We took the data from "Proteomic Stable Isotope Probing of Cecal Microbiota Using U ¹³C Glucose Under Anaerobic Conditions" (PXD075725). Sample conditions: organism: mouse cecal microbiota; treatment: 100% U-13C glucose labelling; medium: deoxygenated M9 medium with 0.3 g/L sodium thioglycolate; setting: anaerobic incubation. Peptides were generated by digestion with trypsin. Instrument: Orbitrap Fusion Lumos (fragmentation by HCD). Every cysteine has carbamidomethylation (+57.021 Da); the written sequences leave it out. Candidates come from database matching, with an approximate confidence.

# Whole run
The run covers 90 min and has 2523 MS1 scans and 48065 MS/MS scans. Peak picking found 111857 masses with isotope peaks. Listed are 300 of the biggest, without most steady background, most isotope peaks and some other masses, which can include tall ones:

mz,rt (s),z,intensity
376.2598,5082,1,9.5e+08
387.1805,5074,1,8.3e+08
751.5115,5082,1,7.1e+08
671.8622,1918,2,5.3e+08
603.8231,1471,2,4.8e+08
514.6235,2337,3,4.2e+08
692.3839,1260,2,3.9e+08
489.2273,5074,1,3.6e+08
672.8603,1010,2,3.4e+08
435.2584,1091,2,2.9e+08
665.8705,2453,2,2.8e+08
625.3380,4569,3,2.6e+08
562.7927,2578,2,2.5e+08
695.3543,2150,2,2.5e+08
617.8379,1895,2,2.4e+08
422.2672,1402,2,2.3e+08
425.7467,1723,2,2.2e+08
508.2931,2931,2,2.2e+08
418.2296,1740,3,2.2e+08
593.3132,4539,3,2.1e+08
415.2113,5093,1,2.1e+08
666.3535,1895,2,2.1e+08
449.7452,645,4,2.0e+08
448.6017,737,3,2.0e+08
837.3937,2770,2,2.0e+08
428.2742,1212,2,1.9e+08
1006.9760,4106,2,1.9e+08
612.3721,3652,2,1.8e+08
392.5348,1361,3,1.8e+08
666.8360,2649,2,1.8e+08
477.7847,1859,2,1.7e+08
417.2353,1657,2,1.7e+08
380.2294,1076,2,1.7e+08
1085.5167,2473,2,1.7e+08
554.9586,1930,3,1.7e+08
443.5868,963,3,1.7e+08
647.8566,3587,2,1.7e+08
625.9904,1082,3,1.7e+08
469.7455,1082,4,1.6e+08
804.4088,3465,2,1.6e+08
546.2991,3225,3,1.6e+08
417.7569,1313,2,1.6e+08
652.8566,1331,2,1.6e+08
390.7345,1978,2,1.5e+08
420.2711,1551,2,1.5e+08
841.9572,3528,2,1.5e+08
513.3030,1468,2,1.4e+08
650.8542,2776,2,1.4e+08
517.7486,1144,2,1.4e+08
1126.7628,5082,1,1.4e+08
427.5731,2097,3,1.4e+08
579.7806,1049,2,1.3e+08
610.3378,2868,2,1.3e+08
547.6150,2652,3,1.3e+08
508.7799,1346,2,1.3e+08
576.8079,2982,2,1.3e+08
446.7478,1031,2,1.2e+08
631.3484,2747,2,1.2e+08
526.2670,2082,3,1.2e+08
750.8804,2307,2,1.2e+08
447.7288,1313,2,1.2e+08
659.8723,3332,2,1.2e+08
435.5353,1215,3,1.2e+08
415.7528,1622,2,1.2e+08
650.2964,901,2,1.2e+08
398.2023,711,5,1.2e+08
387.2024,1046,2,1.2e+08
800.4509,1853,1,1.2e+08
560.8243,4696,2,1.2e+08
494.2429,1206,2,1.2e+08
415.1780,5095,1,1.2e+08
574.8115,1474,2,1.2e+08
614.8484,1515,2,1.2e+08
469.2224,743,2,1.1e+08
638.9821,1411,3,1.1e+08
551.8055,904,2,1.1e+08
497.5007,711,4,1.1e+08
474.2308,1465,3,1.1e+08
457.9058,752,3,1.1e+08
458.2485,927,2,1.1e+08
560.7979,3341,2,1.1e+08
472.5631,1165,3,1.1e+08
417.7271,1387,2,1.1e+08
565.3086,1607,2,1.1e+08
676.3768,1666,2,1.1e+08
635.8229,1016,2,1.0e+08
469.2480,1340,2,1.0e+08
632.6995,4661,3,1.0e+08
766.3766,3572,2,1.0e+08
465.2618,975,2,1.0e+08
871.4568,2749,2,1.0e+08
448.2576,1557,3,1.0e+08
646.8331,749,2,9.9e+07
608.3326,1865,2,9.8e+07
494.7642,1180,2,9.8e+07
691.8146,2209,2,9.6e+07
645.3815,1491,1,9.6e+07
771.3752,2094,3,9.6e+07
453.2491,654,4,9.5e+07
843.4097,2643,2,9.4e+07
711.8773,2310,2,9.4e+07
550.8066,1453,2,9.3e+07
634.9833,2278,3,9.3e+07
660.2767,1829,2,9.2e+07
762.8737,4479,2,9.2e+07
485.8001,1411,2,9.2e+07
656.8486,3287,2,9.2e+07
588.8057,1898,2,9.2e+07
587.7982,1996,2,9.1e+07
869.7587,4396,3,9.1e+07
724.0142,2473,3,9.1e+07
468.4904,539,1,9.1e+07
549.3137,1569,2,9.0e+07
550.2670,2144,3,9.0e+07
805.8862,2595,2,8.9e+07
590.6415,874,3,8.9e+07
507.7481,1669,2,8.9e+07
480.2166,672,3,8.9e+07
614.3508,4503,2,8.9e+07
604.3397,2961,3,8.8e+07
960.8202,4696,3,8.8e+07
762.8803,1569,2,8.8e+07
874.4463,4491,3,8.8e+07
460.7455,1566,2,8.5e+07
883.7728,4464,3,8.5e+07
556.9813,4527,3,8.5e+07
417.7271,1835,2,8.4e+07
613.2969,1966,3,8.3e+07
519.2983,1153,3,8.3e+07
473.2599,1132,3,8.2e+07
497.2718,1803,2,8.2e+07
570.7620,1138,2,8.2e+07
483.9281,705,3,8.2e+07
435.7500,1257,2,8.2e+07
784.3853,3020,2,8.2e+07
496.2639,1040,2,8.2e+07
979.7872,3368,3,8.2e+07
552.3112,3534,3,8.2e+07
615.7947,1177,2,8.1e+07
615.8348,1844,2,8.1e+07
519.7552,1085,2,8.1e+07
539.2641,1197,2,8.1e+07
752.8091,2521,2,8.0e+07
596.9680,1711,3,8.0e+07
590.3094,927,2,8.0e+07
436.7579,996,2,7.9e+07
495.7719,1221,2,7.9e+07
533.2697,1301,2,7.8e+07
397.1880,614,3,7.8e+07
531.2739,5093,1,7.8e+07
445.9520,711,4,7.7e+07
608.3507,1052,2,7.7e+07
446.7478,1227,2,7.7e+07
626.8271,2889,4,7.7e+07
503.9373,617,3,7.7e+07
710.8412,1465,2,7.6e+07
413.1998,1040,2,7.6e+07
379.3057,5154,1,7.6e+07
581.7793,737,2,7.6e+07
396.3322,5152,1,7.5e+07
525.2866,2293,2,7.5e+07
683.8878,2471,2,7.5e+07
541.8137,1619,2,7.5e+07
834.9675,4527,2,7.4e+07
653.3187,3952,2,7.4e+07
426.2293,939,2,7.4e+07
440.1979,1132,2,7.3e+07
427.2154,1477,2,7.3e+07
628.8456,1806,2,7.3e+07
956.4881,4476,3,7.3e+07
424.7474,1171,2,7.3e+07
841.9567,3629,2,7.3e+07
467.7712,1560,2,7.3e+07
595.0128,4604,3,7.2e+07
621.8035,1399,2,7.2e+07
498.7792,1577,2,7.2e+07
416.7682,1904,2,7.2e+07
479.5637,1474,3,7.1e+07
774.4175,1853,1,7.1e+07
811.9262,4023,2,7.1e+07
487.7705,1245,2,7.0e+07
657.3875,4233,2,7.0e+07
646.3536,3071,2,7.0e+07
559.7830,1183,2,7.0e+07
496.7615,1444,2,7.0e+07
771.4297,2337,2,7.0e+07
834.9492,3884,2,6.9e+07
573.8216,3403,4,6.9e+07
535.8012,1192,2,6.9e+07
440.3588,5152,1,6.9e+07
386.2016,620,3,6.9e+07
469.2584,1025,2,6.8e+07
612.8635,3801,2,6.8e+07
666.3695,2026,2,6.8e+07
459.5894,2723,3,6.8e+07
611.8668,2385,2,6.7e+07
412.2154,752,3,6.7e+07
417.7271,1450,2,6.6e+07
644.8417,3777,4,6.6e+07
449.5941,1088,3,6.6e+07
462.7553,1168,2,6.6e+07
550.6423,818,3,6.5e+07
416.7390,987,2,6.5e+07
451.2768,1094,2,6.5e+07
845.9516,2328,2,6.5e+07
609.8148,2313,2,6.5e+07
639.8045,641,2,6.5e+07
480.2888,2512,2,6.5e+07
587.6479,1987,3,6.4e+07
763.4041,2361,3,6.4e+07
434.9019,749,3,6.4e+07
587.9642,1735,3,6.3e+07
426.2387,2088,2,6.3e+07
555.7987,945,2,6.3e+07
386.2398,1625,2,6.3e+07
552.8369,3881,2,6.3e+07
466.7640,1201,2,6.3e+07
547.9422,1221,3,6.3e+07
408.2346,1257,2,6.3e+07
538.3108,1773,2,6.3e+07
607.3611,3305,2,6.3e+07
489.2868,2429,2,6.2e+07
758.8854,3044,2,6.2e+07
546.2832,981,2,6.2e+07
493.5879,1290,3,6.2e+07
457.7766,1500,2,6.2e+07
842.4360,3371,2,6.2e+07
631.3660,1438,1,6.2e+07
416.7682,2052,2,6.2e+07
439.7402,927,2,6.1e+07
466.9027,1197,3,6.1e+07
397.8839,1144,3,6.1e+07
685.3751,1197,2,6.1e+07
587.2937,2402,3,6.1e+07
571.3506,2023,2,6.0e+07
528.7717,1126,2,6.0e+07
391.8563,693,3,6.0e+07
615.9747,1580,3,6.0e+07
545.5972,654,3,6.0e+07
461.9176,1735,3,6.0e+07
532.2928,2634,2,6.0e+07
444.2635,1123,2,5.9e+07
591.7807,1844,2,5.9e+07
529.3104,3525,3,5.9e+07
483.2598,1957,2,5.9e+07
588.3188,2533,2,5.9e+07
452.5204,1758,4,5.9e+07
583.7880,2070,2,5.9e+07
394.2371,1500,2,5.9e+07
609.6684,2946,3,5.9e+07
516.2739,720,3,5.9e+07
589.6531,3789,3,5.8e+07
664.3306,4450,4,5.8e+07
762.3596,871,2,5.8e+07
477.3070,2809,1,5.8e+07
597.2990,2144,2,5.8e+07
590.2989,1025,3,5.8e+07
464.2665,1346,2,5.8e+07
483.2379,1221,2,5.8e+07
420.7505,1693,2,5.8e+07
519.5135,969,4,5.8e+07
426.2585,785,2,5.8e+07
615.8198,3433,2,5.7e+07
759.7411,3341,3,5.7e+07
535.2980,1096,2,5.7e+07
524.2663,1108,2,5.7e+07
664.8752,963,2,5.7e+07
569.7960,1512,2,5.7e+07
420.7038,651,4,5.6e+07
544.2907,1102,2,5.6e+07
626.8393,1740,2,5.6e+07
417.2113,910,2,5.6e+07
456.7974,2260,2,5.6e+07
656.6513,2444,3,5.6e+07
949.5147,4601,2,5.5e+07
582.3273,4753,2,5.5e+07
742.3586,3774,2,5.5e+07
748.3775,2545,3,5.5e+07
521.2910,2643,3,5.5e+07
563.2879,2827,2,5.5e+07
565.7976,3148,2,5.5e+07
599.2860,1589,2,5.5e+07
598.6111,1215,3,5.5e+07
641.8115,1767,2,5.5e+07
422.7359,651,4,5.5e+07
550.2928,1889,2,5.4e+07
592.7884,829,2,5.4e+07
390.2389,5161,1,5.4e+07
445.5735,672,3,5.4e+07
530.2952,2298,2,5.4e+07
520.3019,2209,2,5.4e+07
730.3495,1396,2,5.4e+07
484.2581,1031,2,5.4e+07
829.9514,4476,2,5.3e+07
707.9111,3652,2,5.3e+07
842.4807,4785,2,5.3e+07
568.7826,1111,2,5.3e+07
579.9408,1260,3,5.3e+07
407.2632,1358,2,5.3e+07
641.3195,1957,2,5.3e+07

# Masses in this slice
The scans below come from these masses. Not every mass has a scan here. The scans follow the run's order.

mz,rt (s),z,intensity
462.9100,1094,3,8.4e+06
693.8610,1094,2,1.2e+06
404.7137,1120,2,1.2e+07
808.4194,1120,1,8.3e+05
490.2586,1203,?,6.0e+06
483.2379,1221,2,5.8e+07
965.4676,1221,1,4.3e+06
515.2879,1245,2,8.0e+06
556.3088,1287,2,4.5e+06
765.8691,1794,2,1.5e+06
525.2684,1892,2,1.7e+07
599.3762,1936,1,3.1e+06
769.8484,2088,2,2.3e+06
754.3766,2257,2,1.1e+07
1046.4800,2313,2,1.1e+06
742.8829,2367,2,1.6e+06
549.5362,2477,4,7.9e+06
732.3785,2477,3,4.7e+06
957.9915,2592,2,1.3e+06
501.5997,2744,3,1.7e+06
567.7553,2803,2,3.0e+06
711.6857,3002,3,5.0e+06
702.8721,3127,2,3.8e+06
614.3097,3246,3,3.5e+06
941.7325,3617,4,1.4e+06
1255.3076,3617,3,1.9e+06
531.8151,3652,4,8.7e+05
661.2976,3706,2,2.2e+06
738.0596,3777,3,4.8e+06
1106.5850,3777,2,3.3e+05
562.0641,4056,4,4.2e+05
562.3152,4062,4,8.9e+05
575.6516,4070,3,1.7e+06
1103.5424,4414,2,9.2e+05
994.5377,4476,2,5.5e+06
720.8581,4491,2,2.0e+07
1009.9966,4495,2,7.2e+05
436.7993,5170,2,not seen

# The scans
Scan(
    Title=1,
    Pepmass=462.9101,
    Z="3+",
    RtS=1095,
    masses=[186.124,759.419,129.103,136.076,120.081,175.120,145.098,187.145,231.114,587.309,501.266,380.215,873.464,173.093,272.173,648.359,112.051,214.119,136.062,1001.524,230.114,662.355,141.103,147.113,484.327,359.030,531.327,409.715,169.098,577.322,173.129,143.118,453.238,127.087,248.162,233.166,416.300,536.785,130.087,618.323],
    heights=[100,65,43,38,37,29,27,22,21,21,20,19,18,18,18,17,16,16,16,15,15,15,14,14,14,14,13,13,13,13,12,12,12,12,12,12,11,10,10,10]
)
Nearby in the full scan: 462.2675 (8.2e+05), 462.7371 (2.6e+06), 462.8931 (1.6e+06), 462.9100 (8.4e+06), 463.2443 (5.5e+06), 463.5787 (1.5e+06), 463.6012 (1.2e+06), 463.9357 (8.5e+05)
Fragment ions: 175.120 (y1 +R), 416.300 (y3 +LK), 531.327 (y4 +D), 759.419 (y6 +PM), 380.215 (y6++), 873.464 (y7 +N), 1001.524 (y9 +GA), 501.266 (y9++), 536.785 (y10++ +A), 587.309 (y11++ +T), 214.119 (b2 +NV), 186.124 (a2), 145.098 (internal TA-CO), 173.093 (internal TA), 230.114 (internal TAG)
Interpretation: NVTAGANPMDLKR
Estimated confidence: 99%
Other candidates: none

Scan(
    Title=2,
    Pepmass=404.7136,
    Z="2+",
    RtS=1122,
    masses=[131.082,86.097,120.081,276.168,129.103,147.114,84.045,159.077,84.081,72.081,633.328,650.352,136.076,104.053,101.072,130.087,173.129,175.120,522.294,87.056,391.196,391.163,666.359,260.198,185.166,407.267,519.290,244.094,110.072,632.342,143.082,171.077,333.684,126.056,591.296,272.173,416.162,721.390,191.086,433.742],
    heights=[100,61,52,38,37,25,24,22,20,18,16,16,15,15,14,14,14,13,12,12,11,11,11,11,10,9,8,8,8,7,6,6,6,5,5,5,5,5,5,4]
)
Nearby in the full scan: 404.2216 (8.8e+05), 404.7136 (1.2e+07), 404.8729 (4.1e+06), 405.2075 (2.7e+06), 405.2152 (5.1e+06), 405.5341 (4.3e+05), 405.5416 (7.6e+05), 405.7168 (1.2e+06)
Fragment ions: 147.114 (y1 +K), 260.198 (y2 +L), 407.267 (y3 +F), 522.294 (y4 +D), 650.352 (y5 +Q), 721.390 (y6 +A), 159.077 (b2 +SA), 129.103 (y1-H2O), 130.087 (y1-NH3), 632.342 (y5-H2O), 633.328 (y5-NH3), 131.082 (a2), 244.094 (internal QD), 391.163 (internal QDF), 84.045 (Q-NH3 immonium), 84.081 (K-NH3 immonium), 86.097 (L/I immonium), 101.072 (Q immonium), 120.081 (F immonium)
Interpretation: SAQDFLK
Estimated confidence: 99%
Other candidates: none

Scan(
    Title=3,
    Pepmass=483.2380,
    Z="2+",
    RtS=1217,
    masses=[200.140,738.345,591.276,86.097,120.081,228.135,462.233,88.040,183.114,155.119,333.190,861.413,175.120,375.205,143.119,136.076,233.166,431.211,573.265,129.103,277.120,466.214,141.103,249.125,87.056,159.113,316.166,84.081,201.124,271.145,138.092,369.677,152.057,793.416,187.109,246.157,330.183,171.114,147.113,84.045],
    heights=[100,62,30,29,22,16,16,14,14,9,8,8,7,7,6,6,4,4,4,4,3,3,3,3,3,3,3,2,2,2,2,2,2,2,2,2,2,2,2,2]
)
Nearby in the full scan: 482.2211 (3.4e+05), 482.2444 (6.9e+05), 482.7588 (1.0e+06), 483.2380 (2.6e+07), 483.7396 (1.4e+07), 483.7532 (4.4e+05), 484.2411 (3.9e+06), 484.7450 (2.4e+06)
Fragment ions: 175.120 (y1 +R), 246.157 (y2 +A), 333.190 (y3 +S), 462.233 (y4 +E), 591.276 (y5 +E), 738.345 (y6 +F), 369.677 (y6++), 228.135 (b2 +NL), 375.205 (b3 +F), 316.166 (y3-NH3), 573.265 (y5-H2O), 87.056 (a1), 200.140 (a2), 249.125 (internal FE-CO), 277.120 (internal FE), 84.045 (E-H2O immonium), 86.097 (L/I immonium), 120.081 (F immonium)
Interpretation: NLFEESAR
Estimated confidence: 99%
Other candidates: none

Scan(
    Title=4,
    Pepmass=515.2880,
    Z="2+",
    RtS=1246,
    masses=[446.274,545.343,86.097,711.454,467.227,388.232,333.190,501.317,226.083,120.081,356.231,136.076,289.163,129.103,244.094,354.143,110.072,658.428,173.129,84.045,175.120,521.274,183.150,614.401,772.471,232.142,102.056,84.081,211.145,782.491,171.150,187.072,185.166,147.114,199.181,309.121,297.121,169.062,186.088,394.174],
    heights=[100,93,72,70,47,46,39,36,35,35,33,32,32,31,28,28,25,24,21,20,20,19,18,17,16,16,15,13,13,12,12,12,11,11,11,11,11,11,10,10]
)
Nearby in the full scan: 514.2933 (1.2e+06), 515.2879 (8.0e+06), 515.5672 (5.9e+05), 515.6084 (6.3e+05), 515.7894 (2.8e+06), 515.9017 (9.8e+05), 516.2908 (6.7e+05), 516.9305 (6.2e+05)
Fragment ions: 175.120 (y1 +R), 232.142 (y2 +G), 333.190 (y3 +T), 446.274 (y4 +I), 545.343 (y5 +V), 658.428 (y6 +L), 772.471 (y7 +N), 187.072 (b2 +EG), 169.062 (b2-H2O), 354.143 (b4-H2O), 467.227 (b5-H2O), 102.056 (a1), 186.088 (internal AN), 84.045 (E-H2O immonium), 86.097 (L/I immonium)
Interpretation: EGANLVITGR
Estimated confidence: 99%
Other candidates: none

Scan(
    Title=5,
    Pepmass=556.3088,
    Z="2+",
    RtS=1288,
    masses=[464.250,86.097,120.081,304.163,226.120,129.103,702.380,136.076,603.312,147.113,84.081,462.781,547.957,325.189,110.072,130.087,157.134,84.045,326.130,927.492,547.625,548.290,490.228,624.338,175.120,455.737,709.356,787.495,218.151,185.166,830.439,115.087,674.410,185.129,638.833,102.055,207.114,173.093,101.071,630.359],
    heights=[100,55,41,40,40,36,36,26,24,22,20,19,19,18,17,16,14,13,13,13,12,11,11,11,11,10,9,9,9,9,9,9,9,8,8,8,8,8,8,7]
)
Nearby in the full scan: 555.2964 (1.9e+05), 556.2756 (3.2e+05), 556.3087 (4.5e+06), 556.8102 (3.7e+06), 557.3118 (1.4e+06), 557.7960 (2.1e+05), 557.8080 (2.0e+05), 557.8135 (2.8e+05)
Fragment ions: 175.120 (y1 +R), 304.163 (y2 +E), 490.228 (y4 +AD), 603.312 (y5 +I), 702.380 (y6 +V), 830.439 (y7 +Q), 927.492 (y8 +P), 464.250 (y8++), 185.129 (b2 +LA), 455.737 (y8-NH3++), 157.134 (a2), 226.120 (internal PQ), 325.189 (internal PQV), 624.338 (internal PQVIAD), 84.045 (E-H2O immonium), 86.097 (L/I immonium), 101.071 (Q immonium), 102.055 (E immonium)
Interpretation: LAPQVIADER
Estimated confidence: 99%
Other candidates: none

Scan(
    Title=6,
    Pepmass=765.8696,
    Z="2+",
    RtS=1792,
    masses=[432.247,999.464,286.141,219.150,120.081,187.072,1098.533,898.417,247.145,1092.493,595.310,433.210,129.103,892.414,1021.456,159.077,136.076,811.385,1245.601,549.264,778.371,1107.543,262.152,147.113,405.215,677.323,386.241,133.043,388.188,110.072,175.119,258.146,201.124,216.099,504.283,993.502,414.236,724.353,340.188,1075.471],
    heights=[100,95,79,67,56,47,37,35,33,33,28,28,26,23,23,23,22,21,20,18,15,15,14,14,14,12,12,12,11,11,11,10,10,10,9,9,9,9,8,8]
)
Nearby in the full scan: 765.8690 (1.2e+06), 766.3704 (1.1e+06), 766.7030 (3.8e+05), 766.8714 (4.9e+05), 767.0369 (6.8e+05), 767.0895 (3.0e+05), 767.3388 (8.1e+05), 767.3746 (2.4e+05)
Fragment ions: 147.113 (y1 +K), 432.247 (y4 +PST), 595.310 (y5 +Y), 724.353 (y6 +E), 811.385 (y7 +S), 898.417 (y8 +S), 999.464 (y9 +T), 1098.533 (y10 +V), 1245.601 (y11 +F), 187.072 (b2 +GE), 286.141 (b3 +V), 433.210 (b4 +F), 129.103 (y1-H2O), 414.236 (y4-H2O), 159.077 (a2), 258.146 (a3), 405.215 (a4), 201.124 (internal VT), 219.150 (internal VF-CO), 247.145 (internal VF), 120.081 (F immonium), 136.076 (Y immonium)
Interpretation: GEVFVTSSEYPSTK
Estimated confidence: 99%
Other candidates: none

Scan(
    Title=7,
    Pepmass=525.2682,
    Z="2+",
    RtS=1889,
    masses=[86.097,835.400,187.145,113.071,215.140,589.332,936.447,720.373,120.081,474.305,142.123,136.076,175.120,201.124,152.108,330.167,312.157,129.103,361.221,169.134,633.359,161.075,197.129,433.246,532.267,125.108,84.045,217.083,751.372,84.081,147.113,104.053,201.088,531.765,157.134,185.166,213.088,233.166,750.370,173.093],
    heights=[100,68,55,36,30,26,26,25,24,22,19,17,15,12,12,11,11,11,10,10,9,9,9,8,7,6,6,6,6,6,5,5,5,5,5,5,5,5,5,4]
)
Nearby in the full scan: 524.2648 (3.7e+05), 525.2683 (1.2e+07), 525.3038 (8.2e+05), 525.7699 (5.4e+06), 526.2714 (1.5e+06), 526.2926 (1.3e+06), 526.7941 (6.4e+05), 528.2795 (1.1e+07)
Fragment ions: 175.120 (y1 +R), 361.221 (y3 +SV), 474.305 (y4 +L), 589.332 (y5 +D), 720.373 (y6 +M), 835.400 (y7 +D), 936.447 (y8 +T), 215.140 (b2 +LT), 330.167 (b3 +D), 197.129 (b2-H2O), 312.157 (b3-H2O), 187.145 (a2), 201.124 (internal LS), 217.083 (internal TD), 86.097 (L/I immonium), 104.053 (M immonium)
Interpretation: LTDMDLSVR
Estimated confidence: 99%
Other candidates: none

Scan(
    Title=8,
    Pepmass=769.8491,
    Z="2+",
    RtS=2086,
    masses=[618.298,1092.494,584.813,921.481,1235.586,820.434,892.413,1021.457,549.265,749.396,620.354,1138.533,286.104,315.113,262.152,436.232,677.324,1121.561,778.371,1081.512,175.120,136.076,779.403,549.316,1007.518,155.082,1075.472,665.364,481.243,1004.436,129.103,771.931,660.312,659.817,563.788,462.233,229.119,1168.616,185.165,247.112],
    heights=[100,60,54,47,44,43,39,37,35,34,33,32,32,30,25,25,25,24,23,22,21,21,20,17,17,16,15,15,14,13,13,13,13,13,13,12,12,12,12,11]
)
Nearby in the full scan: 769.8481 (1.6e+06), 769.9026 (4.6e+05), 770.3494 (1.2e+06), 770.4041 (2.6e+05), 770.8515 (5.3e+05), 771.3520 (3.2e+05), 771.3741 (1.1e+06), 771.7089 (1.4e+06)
Fragment ions: 175.120 (y1 +R), 436.232 (y3 +NF), 549.316 (y4 +I), 620.354 (y5 +A), 749.396 (y6 +E), 820.434 (y7 +A), 921.481 (y8 +T), 1081.512 (y9 +C), 1138.533 (y10 +G), 1235.586 (y11 +P), 618.298 (y11++), 659.817 (y12-H2O++), 660.312 (y12-NH3++), 286.104 (b3-H2O), 155.082 (internal PG), 315.113 (internal PGC)
Interpretation: DSTPGCTAEAINFR
Estimated confidence: 99%
Other candidates: none

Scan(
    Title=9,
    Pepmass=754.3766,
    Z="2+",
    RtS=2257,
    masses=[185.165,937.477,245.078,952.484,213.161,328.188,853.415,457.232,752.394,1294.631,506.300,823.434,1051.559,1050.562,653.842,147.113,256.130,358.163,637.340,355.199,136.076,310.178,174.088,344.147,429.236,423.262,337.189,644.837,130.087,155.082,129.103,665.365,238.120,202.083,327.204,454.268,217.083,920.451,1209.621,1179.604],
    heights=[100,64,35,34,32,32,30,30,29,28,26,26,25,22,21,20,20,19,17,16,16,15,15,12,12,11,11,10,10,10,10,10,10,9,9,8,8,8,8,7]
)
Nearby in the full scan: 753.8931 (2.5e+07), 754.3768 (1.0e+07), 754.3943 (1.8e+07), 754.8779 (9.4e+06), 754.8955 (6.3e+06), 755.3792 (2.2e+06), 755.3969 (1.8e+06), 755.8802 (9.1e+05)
Fragment ions: 147.113 (y1 +K), 310.178 (y2 +Y), 506.300 (y4 +PV), 637.340 (y5 +M), 853.415 (y7 +TD), 952.484 (y8 +V), 1051.559 (y9 +V), 1209.621 (y11 +GT), 653.842 (y12++ +P), 202.083 (b2 +NS), 129.103 (y1-H2O), 130.087 (y1-NH3), 644.837 (y12-H2O++), 174.088 (a2), 238.120 (internal PGT-H2O), 256.130 (internal PGT), 355.199 (internal PGTV), 454.268 (internal PGTVV), 136.076 (Y immonium)
Interpretation: NSPGTVVTDMPVYK
Estimated confidence: 99%
Other candidates: none
Likely interfering peptide: LVDEINASNQYIK, charge 2, m/z 753.89; its peaks: 213.161 (b2), 328.188 (b3), 423.262 (y3), 457.232 (b4), 665.365 (y5), 752.394 (y6), 823.434 (y7), 937.477 (y8), 1050.562 (y9), 1179.604 (y10), 1294.631 (y11)

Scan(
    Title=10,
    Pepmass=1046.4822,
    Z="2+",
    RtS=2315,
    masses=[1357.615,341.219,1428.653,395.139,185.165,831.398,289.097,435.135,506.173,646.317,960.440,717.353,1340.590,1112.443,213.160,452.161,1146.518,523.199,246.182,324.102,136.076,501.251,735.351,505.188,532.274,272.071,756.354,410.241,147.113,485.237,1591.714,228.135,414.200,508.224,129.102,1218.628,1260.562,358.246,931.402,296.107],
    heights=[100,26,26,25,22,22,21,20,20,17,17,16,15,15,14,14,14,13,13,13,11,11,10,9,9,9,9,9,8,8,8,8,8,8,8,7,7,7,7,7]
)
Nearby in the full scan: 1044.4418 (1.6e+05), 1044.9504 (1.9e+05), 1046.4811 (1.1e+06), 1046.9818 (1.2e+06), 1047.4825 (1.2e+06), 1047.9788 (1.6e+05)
Fragment ions: 147.113 (y1 +K), 246.182 (y2 +V), 532.274 (y5 +NGD), 646.317 (y6 +N), 717.353 (y7 +A), 831.398 (y8 +N), 960.440 (y9 +E), 1146.518 (y10 +W), 1260.562 (y11 +N), 1357.615 (y12 +P), 1428.653 (y13 +A), 1591.714 (y14 +Y), 213.160 (b2 +LV), 341.219 (b3 +Q), 501.251 (b4 +C), 735.351 (b6 +YA), 129.102 (y1-H2O), 1340.590 (y12-NH3), 931.402 (y16-H2O++), 185.165 (a2), 228.135 (internal VQ), 289.097 (internal QC), 296.107 (internal CY-CO), 324.102 (internal CY), 395.139 (internal CYA), 452.161 (internal QCY), 523.199 (internal QCYA), 136.076 (Y immonium)
Interpretation: LVQCYAPNWENANNGDVK
Estimated confidence: 99%
Other candidates: none

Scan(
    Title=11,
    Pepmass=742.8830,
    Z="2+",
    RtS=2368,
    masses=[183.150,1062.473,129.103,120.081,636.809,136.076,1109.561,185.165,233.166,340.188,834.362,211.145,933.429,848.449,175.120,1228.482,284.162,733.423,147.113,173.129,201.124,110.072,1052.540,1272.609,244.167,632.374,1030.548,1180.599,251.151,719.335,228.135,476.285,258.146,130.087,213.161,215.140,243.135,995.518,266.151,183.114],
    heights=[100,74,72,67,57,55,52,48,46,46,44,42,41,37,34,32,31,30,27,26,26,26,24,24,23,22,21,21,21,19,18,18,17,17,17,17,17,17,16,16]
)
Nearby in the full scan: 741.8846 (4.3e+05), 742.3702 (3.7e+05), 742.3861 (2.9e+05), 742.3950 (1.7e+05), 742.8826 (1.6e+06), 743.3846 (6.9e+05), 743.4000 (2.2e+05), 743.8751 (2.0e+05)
Fragment ions: 175.120 (y1 +R), 719.335 (y6), 834.362 (y7 +D), 933.429 (y8 +V), 1062.473 (y9 +E), 1272.609 (y11 +PI), 636.809 (y11++), 213.161 (b2 +IV), 185.165 (a2), 340.188 (internal PIE)
Interpretation: IVPIEVDEVDNSR
Estimated confidence: 99%
Other candidates: none

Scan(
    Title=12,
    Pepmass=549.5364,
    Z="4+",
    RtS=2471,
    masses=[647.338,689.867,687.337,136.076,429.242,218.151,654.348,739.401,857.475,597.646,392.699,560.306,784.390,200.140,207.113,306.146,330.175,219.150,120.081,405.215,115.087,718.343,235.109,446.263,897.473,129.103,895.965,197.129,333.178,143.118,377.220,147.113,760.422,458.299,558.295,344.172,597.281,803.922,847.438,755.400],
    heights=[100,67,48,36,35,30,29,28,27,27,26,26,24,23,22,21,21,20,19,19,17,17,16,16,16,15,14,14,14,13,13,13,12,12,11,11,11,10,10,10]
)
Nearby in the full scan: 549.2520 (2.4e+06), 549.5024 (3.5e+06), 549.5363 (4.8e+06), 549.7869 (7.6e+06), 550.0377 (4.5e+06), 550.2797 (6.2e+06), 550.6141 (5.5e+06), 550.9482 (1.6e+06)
Fragment ions: 147.113 (y1 +K), 333.178 (y5++), 654.348 (y11++), 689.867 (y12++ +A), 739.401 (y13++ +V), 803.922 (y14++ +E), 847.438 (y15++ +S), 895.965 (y16++ +P), 597.646 (y16+++), 235.109 (b2 +YA), 306.146 (b3 +A), 405.215 (b4 +V), 718.343 (b7 +PSE), 129.103 (y1-H2O), 647.338 (y5-H2O), 207.113 (a2), 377.220 (a4), 197.129 (internal VP), 200.140 (internal AK), 120.081 (F immonium), 136.076 (Y immonium)
Interpretation: YAAVPSEVAADEAKKEFIEK
Estimated confidence: 99%
Other candidates: none

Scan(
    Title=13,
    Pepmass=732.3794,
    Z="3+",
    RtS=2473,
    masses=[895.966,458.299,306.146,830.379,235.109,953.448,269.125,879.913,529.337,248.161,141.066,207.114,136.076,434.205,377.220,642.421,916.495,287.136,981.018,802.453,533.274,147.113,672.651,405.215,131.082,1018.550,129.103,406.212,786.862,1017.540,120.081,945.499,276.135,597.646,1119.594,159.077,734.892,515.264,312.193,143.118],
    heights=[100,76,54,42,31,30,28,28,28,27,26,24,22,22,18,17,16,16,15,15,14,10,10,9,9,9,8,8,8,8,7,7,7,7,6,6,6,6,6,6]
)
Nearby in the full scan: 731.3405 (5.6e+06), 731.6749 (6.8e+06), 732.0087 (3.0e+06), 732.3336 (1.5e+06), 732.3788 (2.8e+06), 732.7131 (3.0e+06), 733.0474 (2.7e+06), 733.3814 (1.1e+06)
Same neutral mass as scan 12, at another charge and at about the same time. Recurring here: scan 12's b2, b3, b4, y1 and y16++.
Fragment ions: 147.113 (y1 +K), 895.966 (y16++), 945.499 (y17++ +V), 981.018 (y18++ +A), 235.109 (b2 +YA), 306.146 (b3 +A), 405.215 (b4 +V), 129.103 (y1-H2O), 207.114 (a2), 377.220 (a4), 120.081 (F immonium), 136.076 (Y immonium)
Interpretation: YAAVPSEVAADEAKKEFIEK
Estimated confidence: 60%
Other candidates: none

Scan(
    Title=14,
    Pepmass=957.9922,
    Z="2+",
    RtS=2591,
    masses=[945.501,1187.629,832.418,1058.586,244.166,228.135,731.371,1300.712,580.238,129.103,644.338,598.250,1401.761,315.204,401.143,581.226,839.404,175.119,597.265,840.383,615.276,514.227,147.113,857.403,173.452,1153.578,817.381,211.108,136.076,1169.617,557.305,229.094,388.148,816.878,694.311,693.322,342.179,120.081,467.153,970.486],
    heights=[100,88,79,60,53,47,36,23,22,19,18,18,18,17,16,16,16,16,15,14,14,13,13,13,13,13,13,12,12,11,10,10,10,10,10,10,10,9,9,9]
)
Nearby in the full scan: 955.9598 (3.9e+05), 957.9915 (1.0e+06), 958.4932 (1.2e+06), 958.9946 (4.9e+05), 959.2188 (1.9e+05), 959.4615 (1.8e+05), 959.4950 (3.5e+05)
Fragment ions: 147.113 (y1 +K), 244.166 (y2 +P), 315.204 (y3 +A), 557.305 (y5 +NQ), 644.338 (y6 +S), 731.371 (y7 +S), 832.418 (y8 +T), 945.501 (y9 +L), 1058.586 (y10 +I), 1187.629 (y11 +E), 1300.712 (y12 +I), 1401.761 (y13 +T), 228.135 (b2 +IN), 342.179 (b3 +N), 514.227 (b5 +GD), 615.276 (b6 +T), 857.403 (b8 +IE), 970.486 (b9 +I), 129.103 (y1-H2O), 1169.617 (y11-H2O), 211.108 (b2-NH3), 597.265 (b6-H2O), 598.250 (b6-NH3), 840.383 (b8-NH3), 229.094 (internal NN), 388.148 (internal NGDT), 401.143 (internal NNGD)
Interpretation: INNGDTIEILTSSNQAPK
Estimated confidence: 99%
Other candidates: none

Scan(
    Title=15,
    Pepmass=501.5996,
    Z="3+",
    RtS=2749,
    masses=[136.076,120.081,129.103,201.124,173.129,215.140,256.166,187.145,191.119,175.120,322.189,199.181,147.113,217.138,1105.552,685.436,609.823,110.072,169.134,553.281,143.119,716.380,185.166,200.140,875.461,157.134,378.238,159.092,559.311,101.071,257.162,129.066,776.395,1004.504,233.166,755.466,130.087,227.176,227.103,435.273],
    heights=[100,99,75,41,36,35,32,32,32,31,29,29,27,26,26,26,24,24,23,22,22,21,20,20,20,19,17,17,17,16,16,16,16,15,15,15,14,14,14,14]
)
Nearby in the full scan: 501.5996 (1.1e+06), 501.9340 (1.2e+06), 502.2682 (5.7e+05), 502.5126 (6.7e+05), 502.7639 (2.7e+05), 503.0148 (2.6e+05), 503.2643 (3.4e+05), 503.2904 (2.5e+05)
Fragment ions: -
Interpretation: unidentified

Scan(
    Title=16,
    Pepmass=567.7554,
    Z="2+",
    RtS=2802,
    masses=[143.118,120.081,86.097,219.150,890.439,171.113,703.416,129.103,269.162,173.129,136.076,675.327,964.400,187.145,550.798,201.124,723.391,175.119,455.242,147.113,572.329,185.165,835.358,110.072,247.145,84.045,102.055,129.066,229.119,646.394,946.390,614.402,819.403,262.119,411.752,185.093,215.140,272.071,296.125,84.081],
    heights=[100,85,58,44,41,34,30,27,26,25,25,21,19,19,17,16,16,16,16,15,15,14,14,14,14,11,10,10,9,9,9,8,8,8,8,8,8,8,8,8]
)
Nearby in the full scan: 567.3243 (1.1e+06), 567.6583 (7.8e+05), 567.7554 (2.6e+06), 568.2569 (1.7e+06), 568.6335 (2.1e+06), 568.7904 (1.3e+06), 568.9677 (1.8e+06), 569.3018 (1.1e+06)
Fragment ions: 269.162 (y2 +HL), 455.242 (y3 +W), 675.327 (y5 +GY), 835.358 (y6 +C), 964.400 (y7 +E), 171.113 (b2 +AV), 946.390 (y7-H2O), 143.118 (a2), 84.045 (E-H2O immonium), 86.097 (L/I immonium), 102.055 (E immonium), 110.072 (H immonium), 136.076 (Y immonium)
Interpretation: AVECGYWHL
Estimated confidence: 99%
Other candidates: none

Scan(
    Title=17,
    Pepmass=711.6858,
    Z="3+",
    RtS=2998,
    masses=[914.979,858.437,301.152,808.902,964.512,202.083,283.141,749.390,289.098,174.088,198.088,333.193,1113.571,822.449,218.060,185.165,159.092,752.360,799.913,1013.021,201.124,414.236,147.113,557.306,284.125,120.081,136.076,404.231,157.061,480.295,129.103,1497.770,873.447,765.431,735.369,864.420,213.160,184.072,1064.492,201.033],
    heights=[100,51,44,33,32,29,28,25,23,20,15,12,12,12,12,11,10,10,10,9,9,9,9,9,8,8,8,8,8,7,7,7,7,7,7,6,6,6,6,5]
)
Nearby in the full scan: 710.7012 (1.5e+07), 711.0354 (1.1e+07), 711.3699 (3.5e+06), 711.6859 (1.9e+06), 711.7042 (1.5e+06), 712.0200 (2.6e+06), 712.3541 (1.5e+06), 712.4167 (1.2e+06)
Fragment ions: 147.113 (y1 +K), 480.295 (y4 +PHV), 765.431 (y7 +PST), 822.449 (y8 +G), 1113.571 (y11 +GSF), 1497.770 (y15), 749.390 (y15++), 799.913 (y16++ +T), 873.447 (y17++ +F), 218.060 (b2 +GC), 289.098 (b3 +A), 129.103 (y1-H2O), 120.081 (F immonium)
Interpretation: GCAVFTPSSIGSFGPSTPHVK
Estimated confidence: 99%
Other candidates: none
Likely interfering peptide: NSVLVLRPADAEETTEAWK, charge 3, m/z 710.37; its peaks: 202.083 (b2), 301.152 (b3), 333.193 (y2), 404.231 (y3), 414.236 (b4), 735.369 (y6), 1064.492 (y9)

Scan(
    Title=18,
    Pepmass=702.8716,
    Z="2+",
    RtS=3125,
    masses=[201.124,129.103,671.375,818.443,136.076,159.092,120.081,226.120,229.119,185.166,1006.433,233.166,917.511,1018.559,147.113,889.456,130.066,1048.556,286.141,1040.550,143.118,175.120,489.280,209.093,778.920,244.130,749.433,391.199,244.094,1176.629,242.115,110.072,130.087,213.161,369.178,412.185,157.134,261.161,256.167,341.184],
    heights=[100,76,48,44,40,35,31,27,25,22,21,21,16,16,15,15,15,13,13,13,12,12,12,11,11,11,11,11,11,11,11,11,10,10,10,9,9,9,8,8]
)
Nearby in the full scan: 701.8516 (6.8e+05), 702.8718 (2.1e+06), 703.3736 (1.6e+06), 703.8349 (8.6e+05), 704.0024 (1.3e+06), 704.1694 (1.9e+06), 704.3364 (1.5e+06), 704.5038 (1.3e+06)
Fragment ions: 147.113 (y1 +K), 671.375 (y6), 818.443 (y7 +F), 917.511 (y8 +V), 1018.559 (y9 +T), 1176.629 (y11 +GT), 229.119 (b2 +DI), 286.141 (b3 +G), 129.103 (y1-H2O), 130.087 (y1-NH3), 369.178 (b4-H2O), 201.124 (a2), 412.185 (internal PNAE), 120.081 (F immonium)
Interpretation: DIGTTVFPNAELK
Estimated confidence: 99%
Other candidates: none

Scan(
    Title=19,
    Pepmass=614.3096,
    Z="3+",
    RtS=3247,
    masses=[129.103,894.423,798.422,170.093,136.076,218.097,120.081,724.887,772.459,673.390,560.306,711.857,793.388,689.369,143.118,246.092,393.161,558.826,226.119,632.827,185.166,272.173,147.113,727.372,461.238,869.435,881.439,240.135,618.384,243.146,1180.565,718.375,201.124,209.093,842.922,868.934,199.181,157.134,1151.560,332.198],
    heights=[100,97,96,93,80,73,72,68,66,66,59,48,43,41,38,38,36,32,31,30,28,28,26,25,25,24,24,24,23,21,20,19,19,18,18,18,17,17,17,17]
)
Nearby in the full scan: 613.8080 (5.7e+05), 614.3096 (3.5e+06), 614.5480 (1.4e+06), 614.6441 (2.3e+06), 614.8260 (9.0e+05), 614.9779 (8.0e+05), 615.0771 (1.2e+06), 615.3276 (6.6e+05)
Fragment ions: 147.113 (y1 +K), 894.423 (y8), 1151.560 (y10 +EK), 689.369 (y12++ +LL), 724.887 (y13++ +A), 798.422 (y14++ +F), 246.092 (b2 +NM), 393.161 (b3 +F), 632.827 (b11++), 129.103 (y1-H2O), 218.097 (a2), 332.198 (internal FAL), 120.081 (F immonium), 136.076 (Y immonium)
Interpretation: NMFALLEKPGYEEATK
Estimated confidence: 90%
Other candidates: none

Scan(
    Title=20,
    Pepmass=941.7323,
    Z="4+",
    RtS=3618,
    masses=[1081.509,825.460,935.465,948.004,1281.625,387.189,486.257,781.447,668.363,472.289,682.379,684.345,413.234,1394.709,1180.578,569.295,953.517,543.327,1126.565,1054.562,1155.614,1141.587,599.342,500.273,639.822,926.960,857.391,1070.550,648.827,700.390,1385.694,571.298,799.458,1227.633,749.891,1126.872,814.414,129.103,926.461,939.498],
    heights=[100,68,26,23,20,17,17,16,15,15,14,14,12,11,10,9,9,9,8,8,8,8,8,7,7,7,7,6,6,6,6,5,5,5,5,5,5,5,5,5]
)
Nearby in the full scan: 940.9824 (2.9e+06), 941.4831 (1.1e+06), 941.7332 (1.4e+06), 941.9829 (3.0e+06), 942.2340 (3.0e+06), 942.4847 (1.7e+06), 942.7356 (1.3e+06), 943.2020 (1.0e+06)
Fragment ions: 472.289 (y4), 543.327 (y5 +A), 825.460 (y8 +PGQ), 413.234 (y8++), 953.517 (y9 +Q), 1054.562 (y10 +T), 1155.614 (y11 +T), 948.004 (y19++), 1227.633 (b11), 1385.694 (b13 +SA), 749.891 (b14++ +L), 814.414 (b15++ +E), 935.465 (b18++ +GNA), 939.498 (y19-NH3++), 648.827 (b12-H2O++), 684.345 (b13-H2O++), 926.461 (b18-H2O++), 926.960 (b18-NH3++)
Interpretation: EIEDRPVTSVTSALEGNAPGVQVTSATTQPGQAPSIR
Estimated confidence: 90%
Other candidates: none

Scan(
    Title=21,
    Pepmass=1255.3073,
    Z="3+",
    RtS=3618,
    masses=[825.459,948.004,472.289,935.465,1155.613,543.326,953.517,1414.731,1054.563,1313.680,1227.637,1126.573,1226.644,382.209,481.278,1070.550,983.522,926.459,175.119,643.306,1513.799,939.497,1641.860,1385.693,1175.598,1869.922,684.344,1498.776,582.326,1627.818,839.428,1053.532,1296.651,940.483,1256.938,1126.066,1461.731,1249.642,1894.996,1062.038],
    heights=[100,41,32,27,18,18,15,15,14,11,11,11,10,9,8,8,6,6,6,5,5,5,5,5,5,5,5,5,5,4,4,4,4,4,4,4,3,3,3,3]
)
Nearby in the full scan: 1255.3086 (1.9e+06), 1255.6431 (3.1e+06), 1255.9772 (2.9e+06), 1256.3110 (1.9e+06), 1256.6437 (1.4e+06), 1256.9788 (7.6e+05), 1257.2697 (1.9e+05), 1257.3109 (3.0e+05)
The same neutral mass as scan 20, in a different charge state and at about the same time. Recurring here: scan 20's b18++, y4, y5, y8, y9, y10, y11 and y19++.
Fragment ions: 175.119 (y1 +R), 472.289 (y4 +PSI), 543.326 (y5 +A), 825.459 (y8 +PGQ), 953.517 (y9 +Q), 1054.563 (y10 +T), 1155.613 (y11 +T), 1226.644 (y12 +A), 1313.680 (y13 +S), 1414.731 (y14 +T), 1513.799 (y15 +V), 1641.860 (y16 +Q), 1894.996 (y19 +PGV), 948.004 (y19++), 983.522 (y20++ +A), 643.306 (b5), 839.428 (b7 +PV), 940.483 (b8 +T), 1126.573 (b10 +SV), 1385.693 (b13 +TSA), 1498.776 (b14 +L), 1627.818 (b15 +E), 1869.922 (b18 +GNA), 935.465 (b18++), 1062.038 (b21++ +PGV), 1126.066 (b22++ +Q), 1175.598 (b23++ +V), 939.497 (y19-NH3++), 1296.651 (b12-H2O), 684.344 (b13-H2O++), 926.459 (b18-H2O++), 1053.532 (b21-NH3++), 1461.731 (b29-NH3++), 1249.642 (precursor-NH3+++), 382.209 (internal PGVQ), 481.278 (internal PGVQV), 582.326 (internal PGVQVT), 1227.637 (y12 isotope)
Interpretation: EIEDRPVTSVTSALEGNAPGVQVTSATTQPGQAPSIR
Estimated confidence: 99%
Other candidates: none

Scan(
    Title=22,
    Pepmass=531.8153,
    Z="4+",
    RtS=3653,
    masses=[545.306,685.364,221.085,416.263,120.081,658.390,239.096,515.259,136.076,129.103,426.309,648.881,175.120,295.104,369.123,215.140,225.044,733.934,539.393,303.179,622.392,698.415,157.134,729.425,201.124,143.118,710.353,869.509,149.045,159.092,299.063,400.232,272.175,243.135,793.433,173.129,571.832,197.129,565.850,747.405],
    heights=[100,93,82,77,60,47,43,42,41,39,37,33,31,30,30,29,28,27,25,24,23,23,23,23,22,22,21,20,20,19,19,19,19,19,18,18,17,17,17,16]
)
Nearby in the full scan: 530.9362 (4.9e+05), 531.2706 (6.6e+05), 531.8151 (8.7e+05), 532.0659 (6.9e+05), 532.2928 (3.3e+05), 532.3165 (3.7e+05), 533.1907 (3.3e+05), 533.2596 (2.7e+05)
Fragment ions: 175.120 (y1 +R), 303.179 (y2 +Q), 416.263 (y3 +L), 545.306 (y4 +E), 658.390 (y5 +L), 729.425 (y6 +A), 571.832 (y10++), 793.433 (y15++), 426.309 (b4), 539.393 (b5 +L), 869.509 (b9), 648.881 (b13++), 698.415 (b14++ +V), 733.934 (b15++ +A)
Interpretation: KALLLGSGELGKEVALELQR
Estimated confidence: 99%
Other candidates: none

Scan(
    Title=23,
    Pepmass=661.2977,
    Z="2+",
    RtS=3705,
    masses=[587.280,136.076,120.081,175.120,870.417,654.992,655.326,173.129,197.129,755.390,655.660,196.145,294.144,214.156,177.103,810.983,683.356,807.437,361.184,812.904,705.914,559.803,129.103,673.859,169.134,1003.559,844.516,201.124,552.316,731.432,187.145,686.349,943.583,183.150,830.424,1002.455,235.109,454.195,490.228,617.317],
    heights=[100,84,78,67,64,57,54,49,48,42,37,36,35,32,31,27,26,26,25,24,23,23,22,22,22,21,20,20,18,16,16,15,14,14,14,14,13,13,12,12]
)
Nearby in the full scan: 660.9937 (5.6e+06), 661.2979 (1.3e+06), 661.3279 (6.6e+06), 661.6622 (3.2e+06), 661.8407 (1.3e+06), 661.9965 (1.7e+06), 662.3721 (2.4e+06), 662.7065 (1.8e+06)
Fragment ions: 175.120 (y1 +R), 552.316 (y4 +TLY), 683.356 (y5 +M), 830.424 (y6 +F), 235.109 (a2), 120.081 (F immonium), 136.076 (Y immonium)
Interpretation: FDDNFMTLYR
Estimated confidence: 90%
Other candidates: none
Likely interfering peptide: QLDDYIDRLYVPEADR, charge 3, m/z 660.99; its peaks: 361.184 (y3), 490.228 (y4), 587.280 (y5), 686.349 (y6)

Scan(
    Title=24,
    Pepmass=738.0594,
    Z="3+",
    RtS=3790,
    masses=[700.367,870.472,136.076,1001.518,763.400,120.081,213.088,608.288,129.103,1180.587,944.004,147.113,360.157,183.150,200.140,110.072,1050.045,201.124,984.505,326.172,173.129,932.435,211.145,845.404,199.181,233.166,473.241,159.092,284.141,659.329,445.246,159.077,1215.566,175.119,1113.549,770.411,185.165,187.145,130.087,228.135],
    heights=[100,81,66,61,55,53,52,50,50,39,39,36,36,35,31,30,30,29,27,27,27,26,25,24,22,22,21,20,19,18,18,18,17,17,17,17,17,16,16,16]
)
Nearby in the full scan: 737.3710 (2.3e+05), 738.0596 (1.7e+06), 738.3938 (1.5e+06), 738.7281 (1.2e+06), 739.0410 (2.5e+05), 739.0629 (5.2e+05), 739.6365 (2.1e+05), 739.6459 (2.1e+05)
Fragment ions: 147.113 (y1 +K), 763.400 (y6), 1180.587 (y11), 659.329 (y12++ +H), 870.472 (y16++), 944.004 (y17++ +F), 1001.518 (y18++ +D), 1050.045 (y19++ +P), 700.367 (y19+++), 211.145 (b2 +LP), 326.172 (b3 +D), 473.241 (b4 +F), 129.103 (y1-H2O), 130.087 (y1-NH3), 183.150 (a2), 445.246 (a4), 213.088 (internal PD), 360.157 (internal PDF), 110.072 (H immonium), 120.081 (F immonium), 136.076 (Y immonium)
Interpretation: LPDFPIVLHGSSSVPQEYVK
Estimated confidence: 90%
Other candidates: none

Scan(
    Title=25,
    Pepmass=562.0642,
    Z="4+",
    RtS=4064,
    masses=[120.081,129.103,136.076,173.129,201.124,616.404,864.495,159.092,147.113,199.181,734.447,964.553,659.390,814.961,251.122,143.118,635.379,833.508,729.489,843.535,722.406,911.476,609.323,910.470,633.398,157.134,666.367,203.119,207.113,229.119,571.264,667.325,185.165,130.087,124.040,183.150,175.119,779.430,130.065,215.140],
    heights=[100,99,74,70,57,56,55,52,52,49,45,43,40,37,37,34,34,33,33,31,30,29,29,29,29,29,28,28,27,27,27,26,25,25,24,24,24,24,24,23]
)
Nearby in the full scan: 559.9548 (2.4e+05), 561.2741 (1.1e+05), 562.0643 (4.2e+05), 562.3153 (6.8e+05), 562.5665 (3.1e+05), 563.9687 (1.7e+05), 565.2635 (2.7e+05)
Fragment ions: 147.113 (y1 +K), 616.404 (y5), 729.489 (y6 +L), 814.961 (y14++), 864.495 (y15++ +V), 964.553 (y17++ +SI), 129.103 (y1-H2O), 130.087 (y1-NH3), 143.118 (a2)
Interpretation: IGM[Oxidation]SIVEDDKLDLALDIIKK
Estimated confidence: 90%
Other candidates: none

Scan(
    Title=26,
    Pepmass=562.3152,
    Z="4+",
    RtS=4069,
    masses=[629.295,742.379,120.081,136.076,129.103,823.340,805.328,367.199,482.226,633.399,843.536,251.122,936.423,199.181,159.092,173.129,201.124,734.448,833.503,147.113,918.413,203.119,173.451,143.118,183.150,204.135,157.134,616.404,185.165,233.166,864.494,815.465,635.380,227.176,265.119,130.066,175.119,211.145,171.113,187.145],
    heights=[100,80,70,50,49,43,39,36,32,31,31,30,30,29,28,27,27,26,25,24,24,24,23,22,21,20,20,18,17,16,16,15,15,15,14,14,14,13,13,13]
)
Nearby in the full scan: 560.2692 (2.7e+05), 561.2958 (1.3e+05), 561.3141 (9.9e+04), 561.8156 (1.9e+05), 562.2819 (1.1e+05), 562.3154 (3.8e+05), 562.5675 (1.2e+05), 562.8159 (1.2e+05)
Fragment ions: 147.113 (y1 +K), 616.404 (y5), 864.494 (y15++), 171.113 (b2 +IG), 129.103 (y1-H2O), 143.118 (a2)
Interpretation: IGM[Oxidation]SIVEDDKLDLALDIIKK at M+1
Estimated confidence: 60%
Other candidates: none

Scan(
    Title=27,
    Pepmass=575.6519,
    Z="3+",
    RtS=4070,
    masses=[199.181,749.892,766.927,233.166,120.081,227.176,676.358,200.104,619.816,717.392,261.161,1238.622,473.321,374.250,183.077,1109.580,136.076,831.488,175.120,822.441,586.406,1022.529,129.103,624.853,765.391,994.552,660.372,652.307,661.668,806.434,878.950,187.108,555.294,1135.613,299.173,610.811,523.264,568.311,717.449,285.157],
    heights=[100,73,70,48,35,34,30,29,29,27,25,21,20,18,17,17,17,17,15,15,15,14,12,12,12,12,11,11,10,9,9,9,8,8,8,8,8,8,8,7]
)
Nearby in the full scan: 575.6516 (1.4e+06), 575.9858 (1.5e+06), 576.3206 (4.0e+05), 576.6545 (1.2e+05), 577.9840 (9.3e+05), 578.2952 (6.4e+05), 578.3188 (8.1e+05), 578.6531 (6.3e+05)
Fragment ions: 175.120 (y1 +R), 473.321 (y4 +VAK), 586.406 (y5 +I), 717.449 (y6 +M), 831.488 (y7 +N), 994.552 (y8 +Y), 1109.580 (y9 +D), 555.294 (y9++), 1238.622 (y10 +E), 619.816 (y10++), 676.358 (y11++ +L), 749.892 (y12++ +F), 806.434 (y13++ +I), 227.176 (b2 +II), 610.811 (y10-H2O++), 199.181 (a2), 233.166 (internal IF-CO), 261.161 (internal IF), 120.081 (F immonium), 136.076 (Y immonium)
Interpretation: IIFLEDYNMIVAKR
Estimated confidence: 90%
Other candidates: none

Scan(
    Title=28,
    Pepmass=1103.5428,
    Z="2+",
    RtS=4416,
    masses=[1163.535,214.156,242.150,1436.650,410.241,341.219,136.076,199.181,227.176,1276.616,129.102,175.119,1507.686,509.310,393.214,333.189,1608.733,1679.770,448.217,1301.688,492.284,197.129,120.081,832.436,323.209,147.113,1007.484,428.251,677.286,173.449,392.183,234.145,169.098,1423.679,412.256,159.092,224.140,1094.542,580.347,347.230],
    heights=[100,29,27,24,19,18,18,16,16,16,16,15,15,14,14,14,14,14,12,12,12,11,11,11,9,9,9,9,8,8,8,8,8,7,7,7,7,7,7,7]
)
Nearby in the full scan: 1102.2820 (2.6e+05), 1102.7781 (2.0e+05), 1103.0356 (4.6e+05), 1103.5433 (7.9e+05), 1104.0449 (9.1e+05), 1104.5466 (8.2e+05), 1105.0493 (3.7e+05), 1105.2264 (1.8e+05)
Fragment ions: 175.119 (y1 +R), 333.189 (y3 +AS), 448.217 (y4 +D), 677.286 (y6 +ND), 1163.535 (y10), 1276.616 (y11 +I), 1436.650 (y12 +C), 1507.686 (y13 +A), 1608.733 (y14 +T), 1679.770 (y15 +A), 242.150 (b2 +QI), 341.219 (b3 +V), 428.251 (b4 +S), 224.140 (b2-H2O), 323.209 (b3-H2O), 410.241 (b4-H2O), 509.310 (b5-H2O), 580.347 (b6-H2O), 214.156 (a2), 1094.542 (precursor-H2O++), 120.081 (F immonium)
Interpretation: QIVSVATACIPFLENDDASR
Estimated confidence: 99%
Other candidates: none

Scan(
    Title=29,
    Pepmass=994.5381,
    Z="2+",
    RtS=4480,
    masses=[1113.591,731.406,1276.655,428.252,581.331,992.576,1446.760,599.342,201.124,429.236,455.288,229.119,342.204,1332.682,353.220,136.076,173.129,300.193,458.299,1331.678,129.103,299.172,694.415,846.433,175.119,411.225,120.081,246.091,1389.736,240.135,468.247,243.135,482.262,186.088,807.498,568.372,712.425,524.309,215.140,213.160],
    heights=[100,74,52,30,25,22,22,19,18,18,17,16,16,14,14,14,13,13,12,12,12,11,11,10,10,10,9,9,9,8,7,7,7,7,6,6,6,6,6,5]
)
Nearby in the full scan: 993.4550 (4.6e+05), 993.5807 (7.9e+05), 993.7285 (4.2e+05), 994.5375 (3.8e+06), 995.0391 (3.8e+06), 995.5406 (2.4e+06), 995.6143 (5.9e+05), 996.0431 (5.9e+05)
Fragment ions: 175.119 (y1 +R), 731.406 (y7), 846.433 (y8 +D), 1113.591 (y11 +PAV), 1276.655 (y12 +Y), 1389.736 (y13 +I), 1446.760 (y14 +G), 201.124 (b2 +SI), 300.193 (b3 +V), 429.236 (b4 +E), 599.342 (b6 +LG), 712.425 (b7 +I), 411.225 (b4-H2O), 524.309 (b5-H2O), 581.331 (b6-H2O), 694.415 (b7-H2O), 173.129 (a2), 213.160 (internal IV), 215.140 (internal EL-CO), 229.119 (internal VE), 243.135 (internal EL), 342.204 (internal IVE), 455.288 (internal IVEL), 136.076 (Y immonium)
Interpretation: SIVELGIYPAVDPLASTSR
Estimated confidence: 99%
Other candidates: none

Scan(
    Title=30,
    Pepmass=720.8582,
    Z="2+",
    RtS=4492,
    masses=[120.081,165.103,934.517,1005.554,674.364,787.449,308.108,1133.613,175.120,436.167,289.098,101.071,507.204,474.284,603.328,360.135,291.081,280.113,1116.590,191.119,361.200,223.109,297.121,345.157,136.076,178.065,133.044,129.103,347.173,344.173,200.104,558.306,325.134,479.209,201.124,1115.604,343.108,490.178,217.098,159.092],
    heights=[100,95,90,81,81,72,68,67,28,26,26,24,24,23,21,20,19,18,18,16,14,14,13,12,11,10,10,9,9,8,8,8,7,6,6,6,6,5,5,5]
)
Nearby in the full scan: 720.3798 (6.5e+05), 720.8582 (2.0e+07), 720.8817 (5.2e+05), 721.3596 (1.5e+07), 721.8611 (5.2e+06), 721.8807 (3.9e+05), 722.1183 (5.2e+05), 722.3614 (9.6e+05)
Fragment ions: 175.120 (y1 +R), 361.200 (y2 +W), 474.284 (y3 +L), 603.328 (y4 +E), 674.364 (y5 +A), 787.449 (y6 +I), 934.517 (y7 +F), 1005.554 (y8 +A), 1133.613 (y9 +Q), 308.108 (b2 +FC), 436.167 (b3 +Q), 507.204 (b4 +A), 344.173 (y2-NH3), 1115.604 (y9-H2O), 1116.590 (y9-NH3), 558.306 (y9-H2O++), 490.178 (b4-NH3), 280.113 (a2), 479.209 (a4), 200.104 (internal QA), 289.098 (internal CQ), 347.173 (internal QAF), 360.135 (internal CQA), 101.071 (Q immonium), 120.081 (F immonium), 133.044 (C(cam) immonium), 159.092 (W immonium)
Interpretation: FCQAFIAELWR
Estimated confidence: 99%
Other candidates: none

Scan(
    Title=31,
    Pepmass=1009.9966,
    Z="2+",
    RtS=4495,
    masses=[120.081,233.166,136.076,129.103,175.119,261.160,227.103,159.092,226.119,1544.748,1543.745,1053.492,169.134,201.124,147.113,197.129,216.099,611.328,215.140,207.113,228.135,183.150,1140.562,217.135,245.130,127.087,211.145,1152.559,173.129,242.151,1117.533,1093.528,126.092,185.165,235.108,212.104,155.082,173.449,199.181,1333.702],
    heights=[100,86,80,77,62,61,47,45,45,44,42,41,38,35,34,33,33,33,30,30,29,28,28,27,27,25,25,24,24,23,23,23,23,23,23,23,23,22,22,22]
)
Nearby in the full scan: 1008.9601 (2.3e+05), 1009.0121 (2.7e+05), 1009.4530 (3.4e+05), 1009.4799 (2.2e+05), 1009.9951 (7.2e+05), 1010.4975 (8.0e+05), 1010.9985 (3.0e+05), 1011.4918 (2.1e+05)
Fragment ions: -
Interpretation: unknown

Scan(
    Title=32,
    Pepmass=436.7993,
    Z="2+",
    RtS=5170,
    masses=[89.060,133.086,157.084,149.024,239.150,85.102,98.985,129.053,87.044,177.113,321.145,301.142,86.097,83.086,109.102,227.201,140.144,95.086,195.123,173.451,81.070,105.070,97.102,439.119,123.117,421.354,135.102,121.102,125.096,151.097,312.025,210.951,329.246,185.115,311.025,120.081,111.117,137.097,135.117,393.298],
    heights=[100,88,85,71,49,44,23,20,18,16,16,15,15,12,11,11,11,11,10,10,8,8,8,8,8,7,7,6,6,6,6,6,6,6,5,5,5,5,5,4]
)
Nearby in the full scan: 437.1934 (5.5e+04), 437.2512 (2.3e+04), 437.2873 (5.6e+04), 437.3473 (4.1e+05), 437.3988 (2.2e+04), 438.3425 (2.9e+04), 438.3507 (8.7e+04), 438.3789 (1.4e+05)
Fragment ions: -
Interpretation: unknown

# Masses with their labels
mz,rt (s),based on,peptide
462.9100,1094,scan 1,NVTAGANPMDLKR
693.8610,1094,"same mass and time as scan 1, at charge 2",NVTAGANPMDLKR
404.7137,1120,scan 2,SAQDFLK
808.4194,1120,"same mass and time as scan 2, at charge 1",SAQDFLK
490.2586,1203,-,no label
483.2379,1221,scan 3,NLFEESAR
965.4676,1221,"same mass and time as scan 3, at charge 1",NLFEESAR
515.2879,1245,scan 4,EGANLVITGR
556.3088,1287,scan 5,LAPQVIADER
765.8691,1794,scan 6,GEVFVTSSEYPSTK
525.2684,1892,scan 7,LTDMDLSVR
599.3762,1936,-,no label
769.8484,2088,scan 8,DSTPGCTAEAINFR
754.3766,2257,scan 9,NSPGTVVTDMPVYK
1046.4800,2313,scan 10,LVQCYAPNWENANNGDVK
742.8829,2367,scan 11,IVPIEVDEVDNSR
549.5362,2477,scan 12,YAAVPSEVAADEAKKEFIEK
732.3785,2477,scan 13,YAAVPSEVAADEAKKEFIEK (uncertain)
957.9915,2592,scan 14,INNGDTIEILTSSNQAPK
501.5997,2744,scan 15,no label
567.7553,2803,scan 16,AVECGYWHL
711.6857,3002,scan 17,GCAVFTPSSIGSFGPSTPHVK
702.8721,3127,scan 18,DIGTTVFPNAELK
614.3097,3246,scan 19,NMFALLEKPGYEEATK
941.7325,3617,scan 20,EIEDRPVTSVTSALEGNAPGVQVTSATTQPGQAPSIR
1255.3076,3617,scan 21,EIEDRPVTSVTSALEGNAPGVQVTSATTQPGQAPSIR
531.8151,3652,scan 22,KALLLGSGELGKEVALELQR
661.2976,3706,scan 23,FDDNFMTLYR
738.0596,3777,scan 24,LPDFPIVLHGSSSVPQEYVK
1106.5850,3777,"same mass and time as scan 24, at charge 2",LPDFPIVLHGSSSVPQEYVK
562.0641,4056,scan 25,IGM[Oxidation]SIVEDDKLDLALDIIKK
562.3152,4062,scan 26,IGM[Oxidation]SIVEDDKLDLALDIIKK at M+1 (uncertain)
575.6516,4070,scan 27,IIFLEDYNMIVAKR
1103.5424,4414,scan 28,QIVSVATACIPFLENDDASR
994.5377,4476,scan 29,SIVELGIYPAVDPLASTSR
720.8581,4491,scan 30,FCQAFIAELWR
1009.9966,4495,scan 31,no label
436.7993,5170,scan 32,no label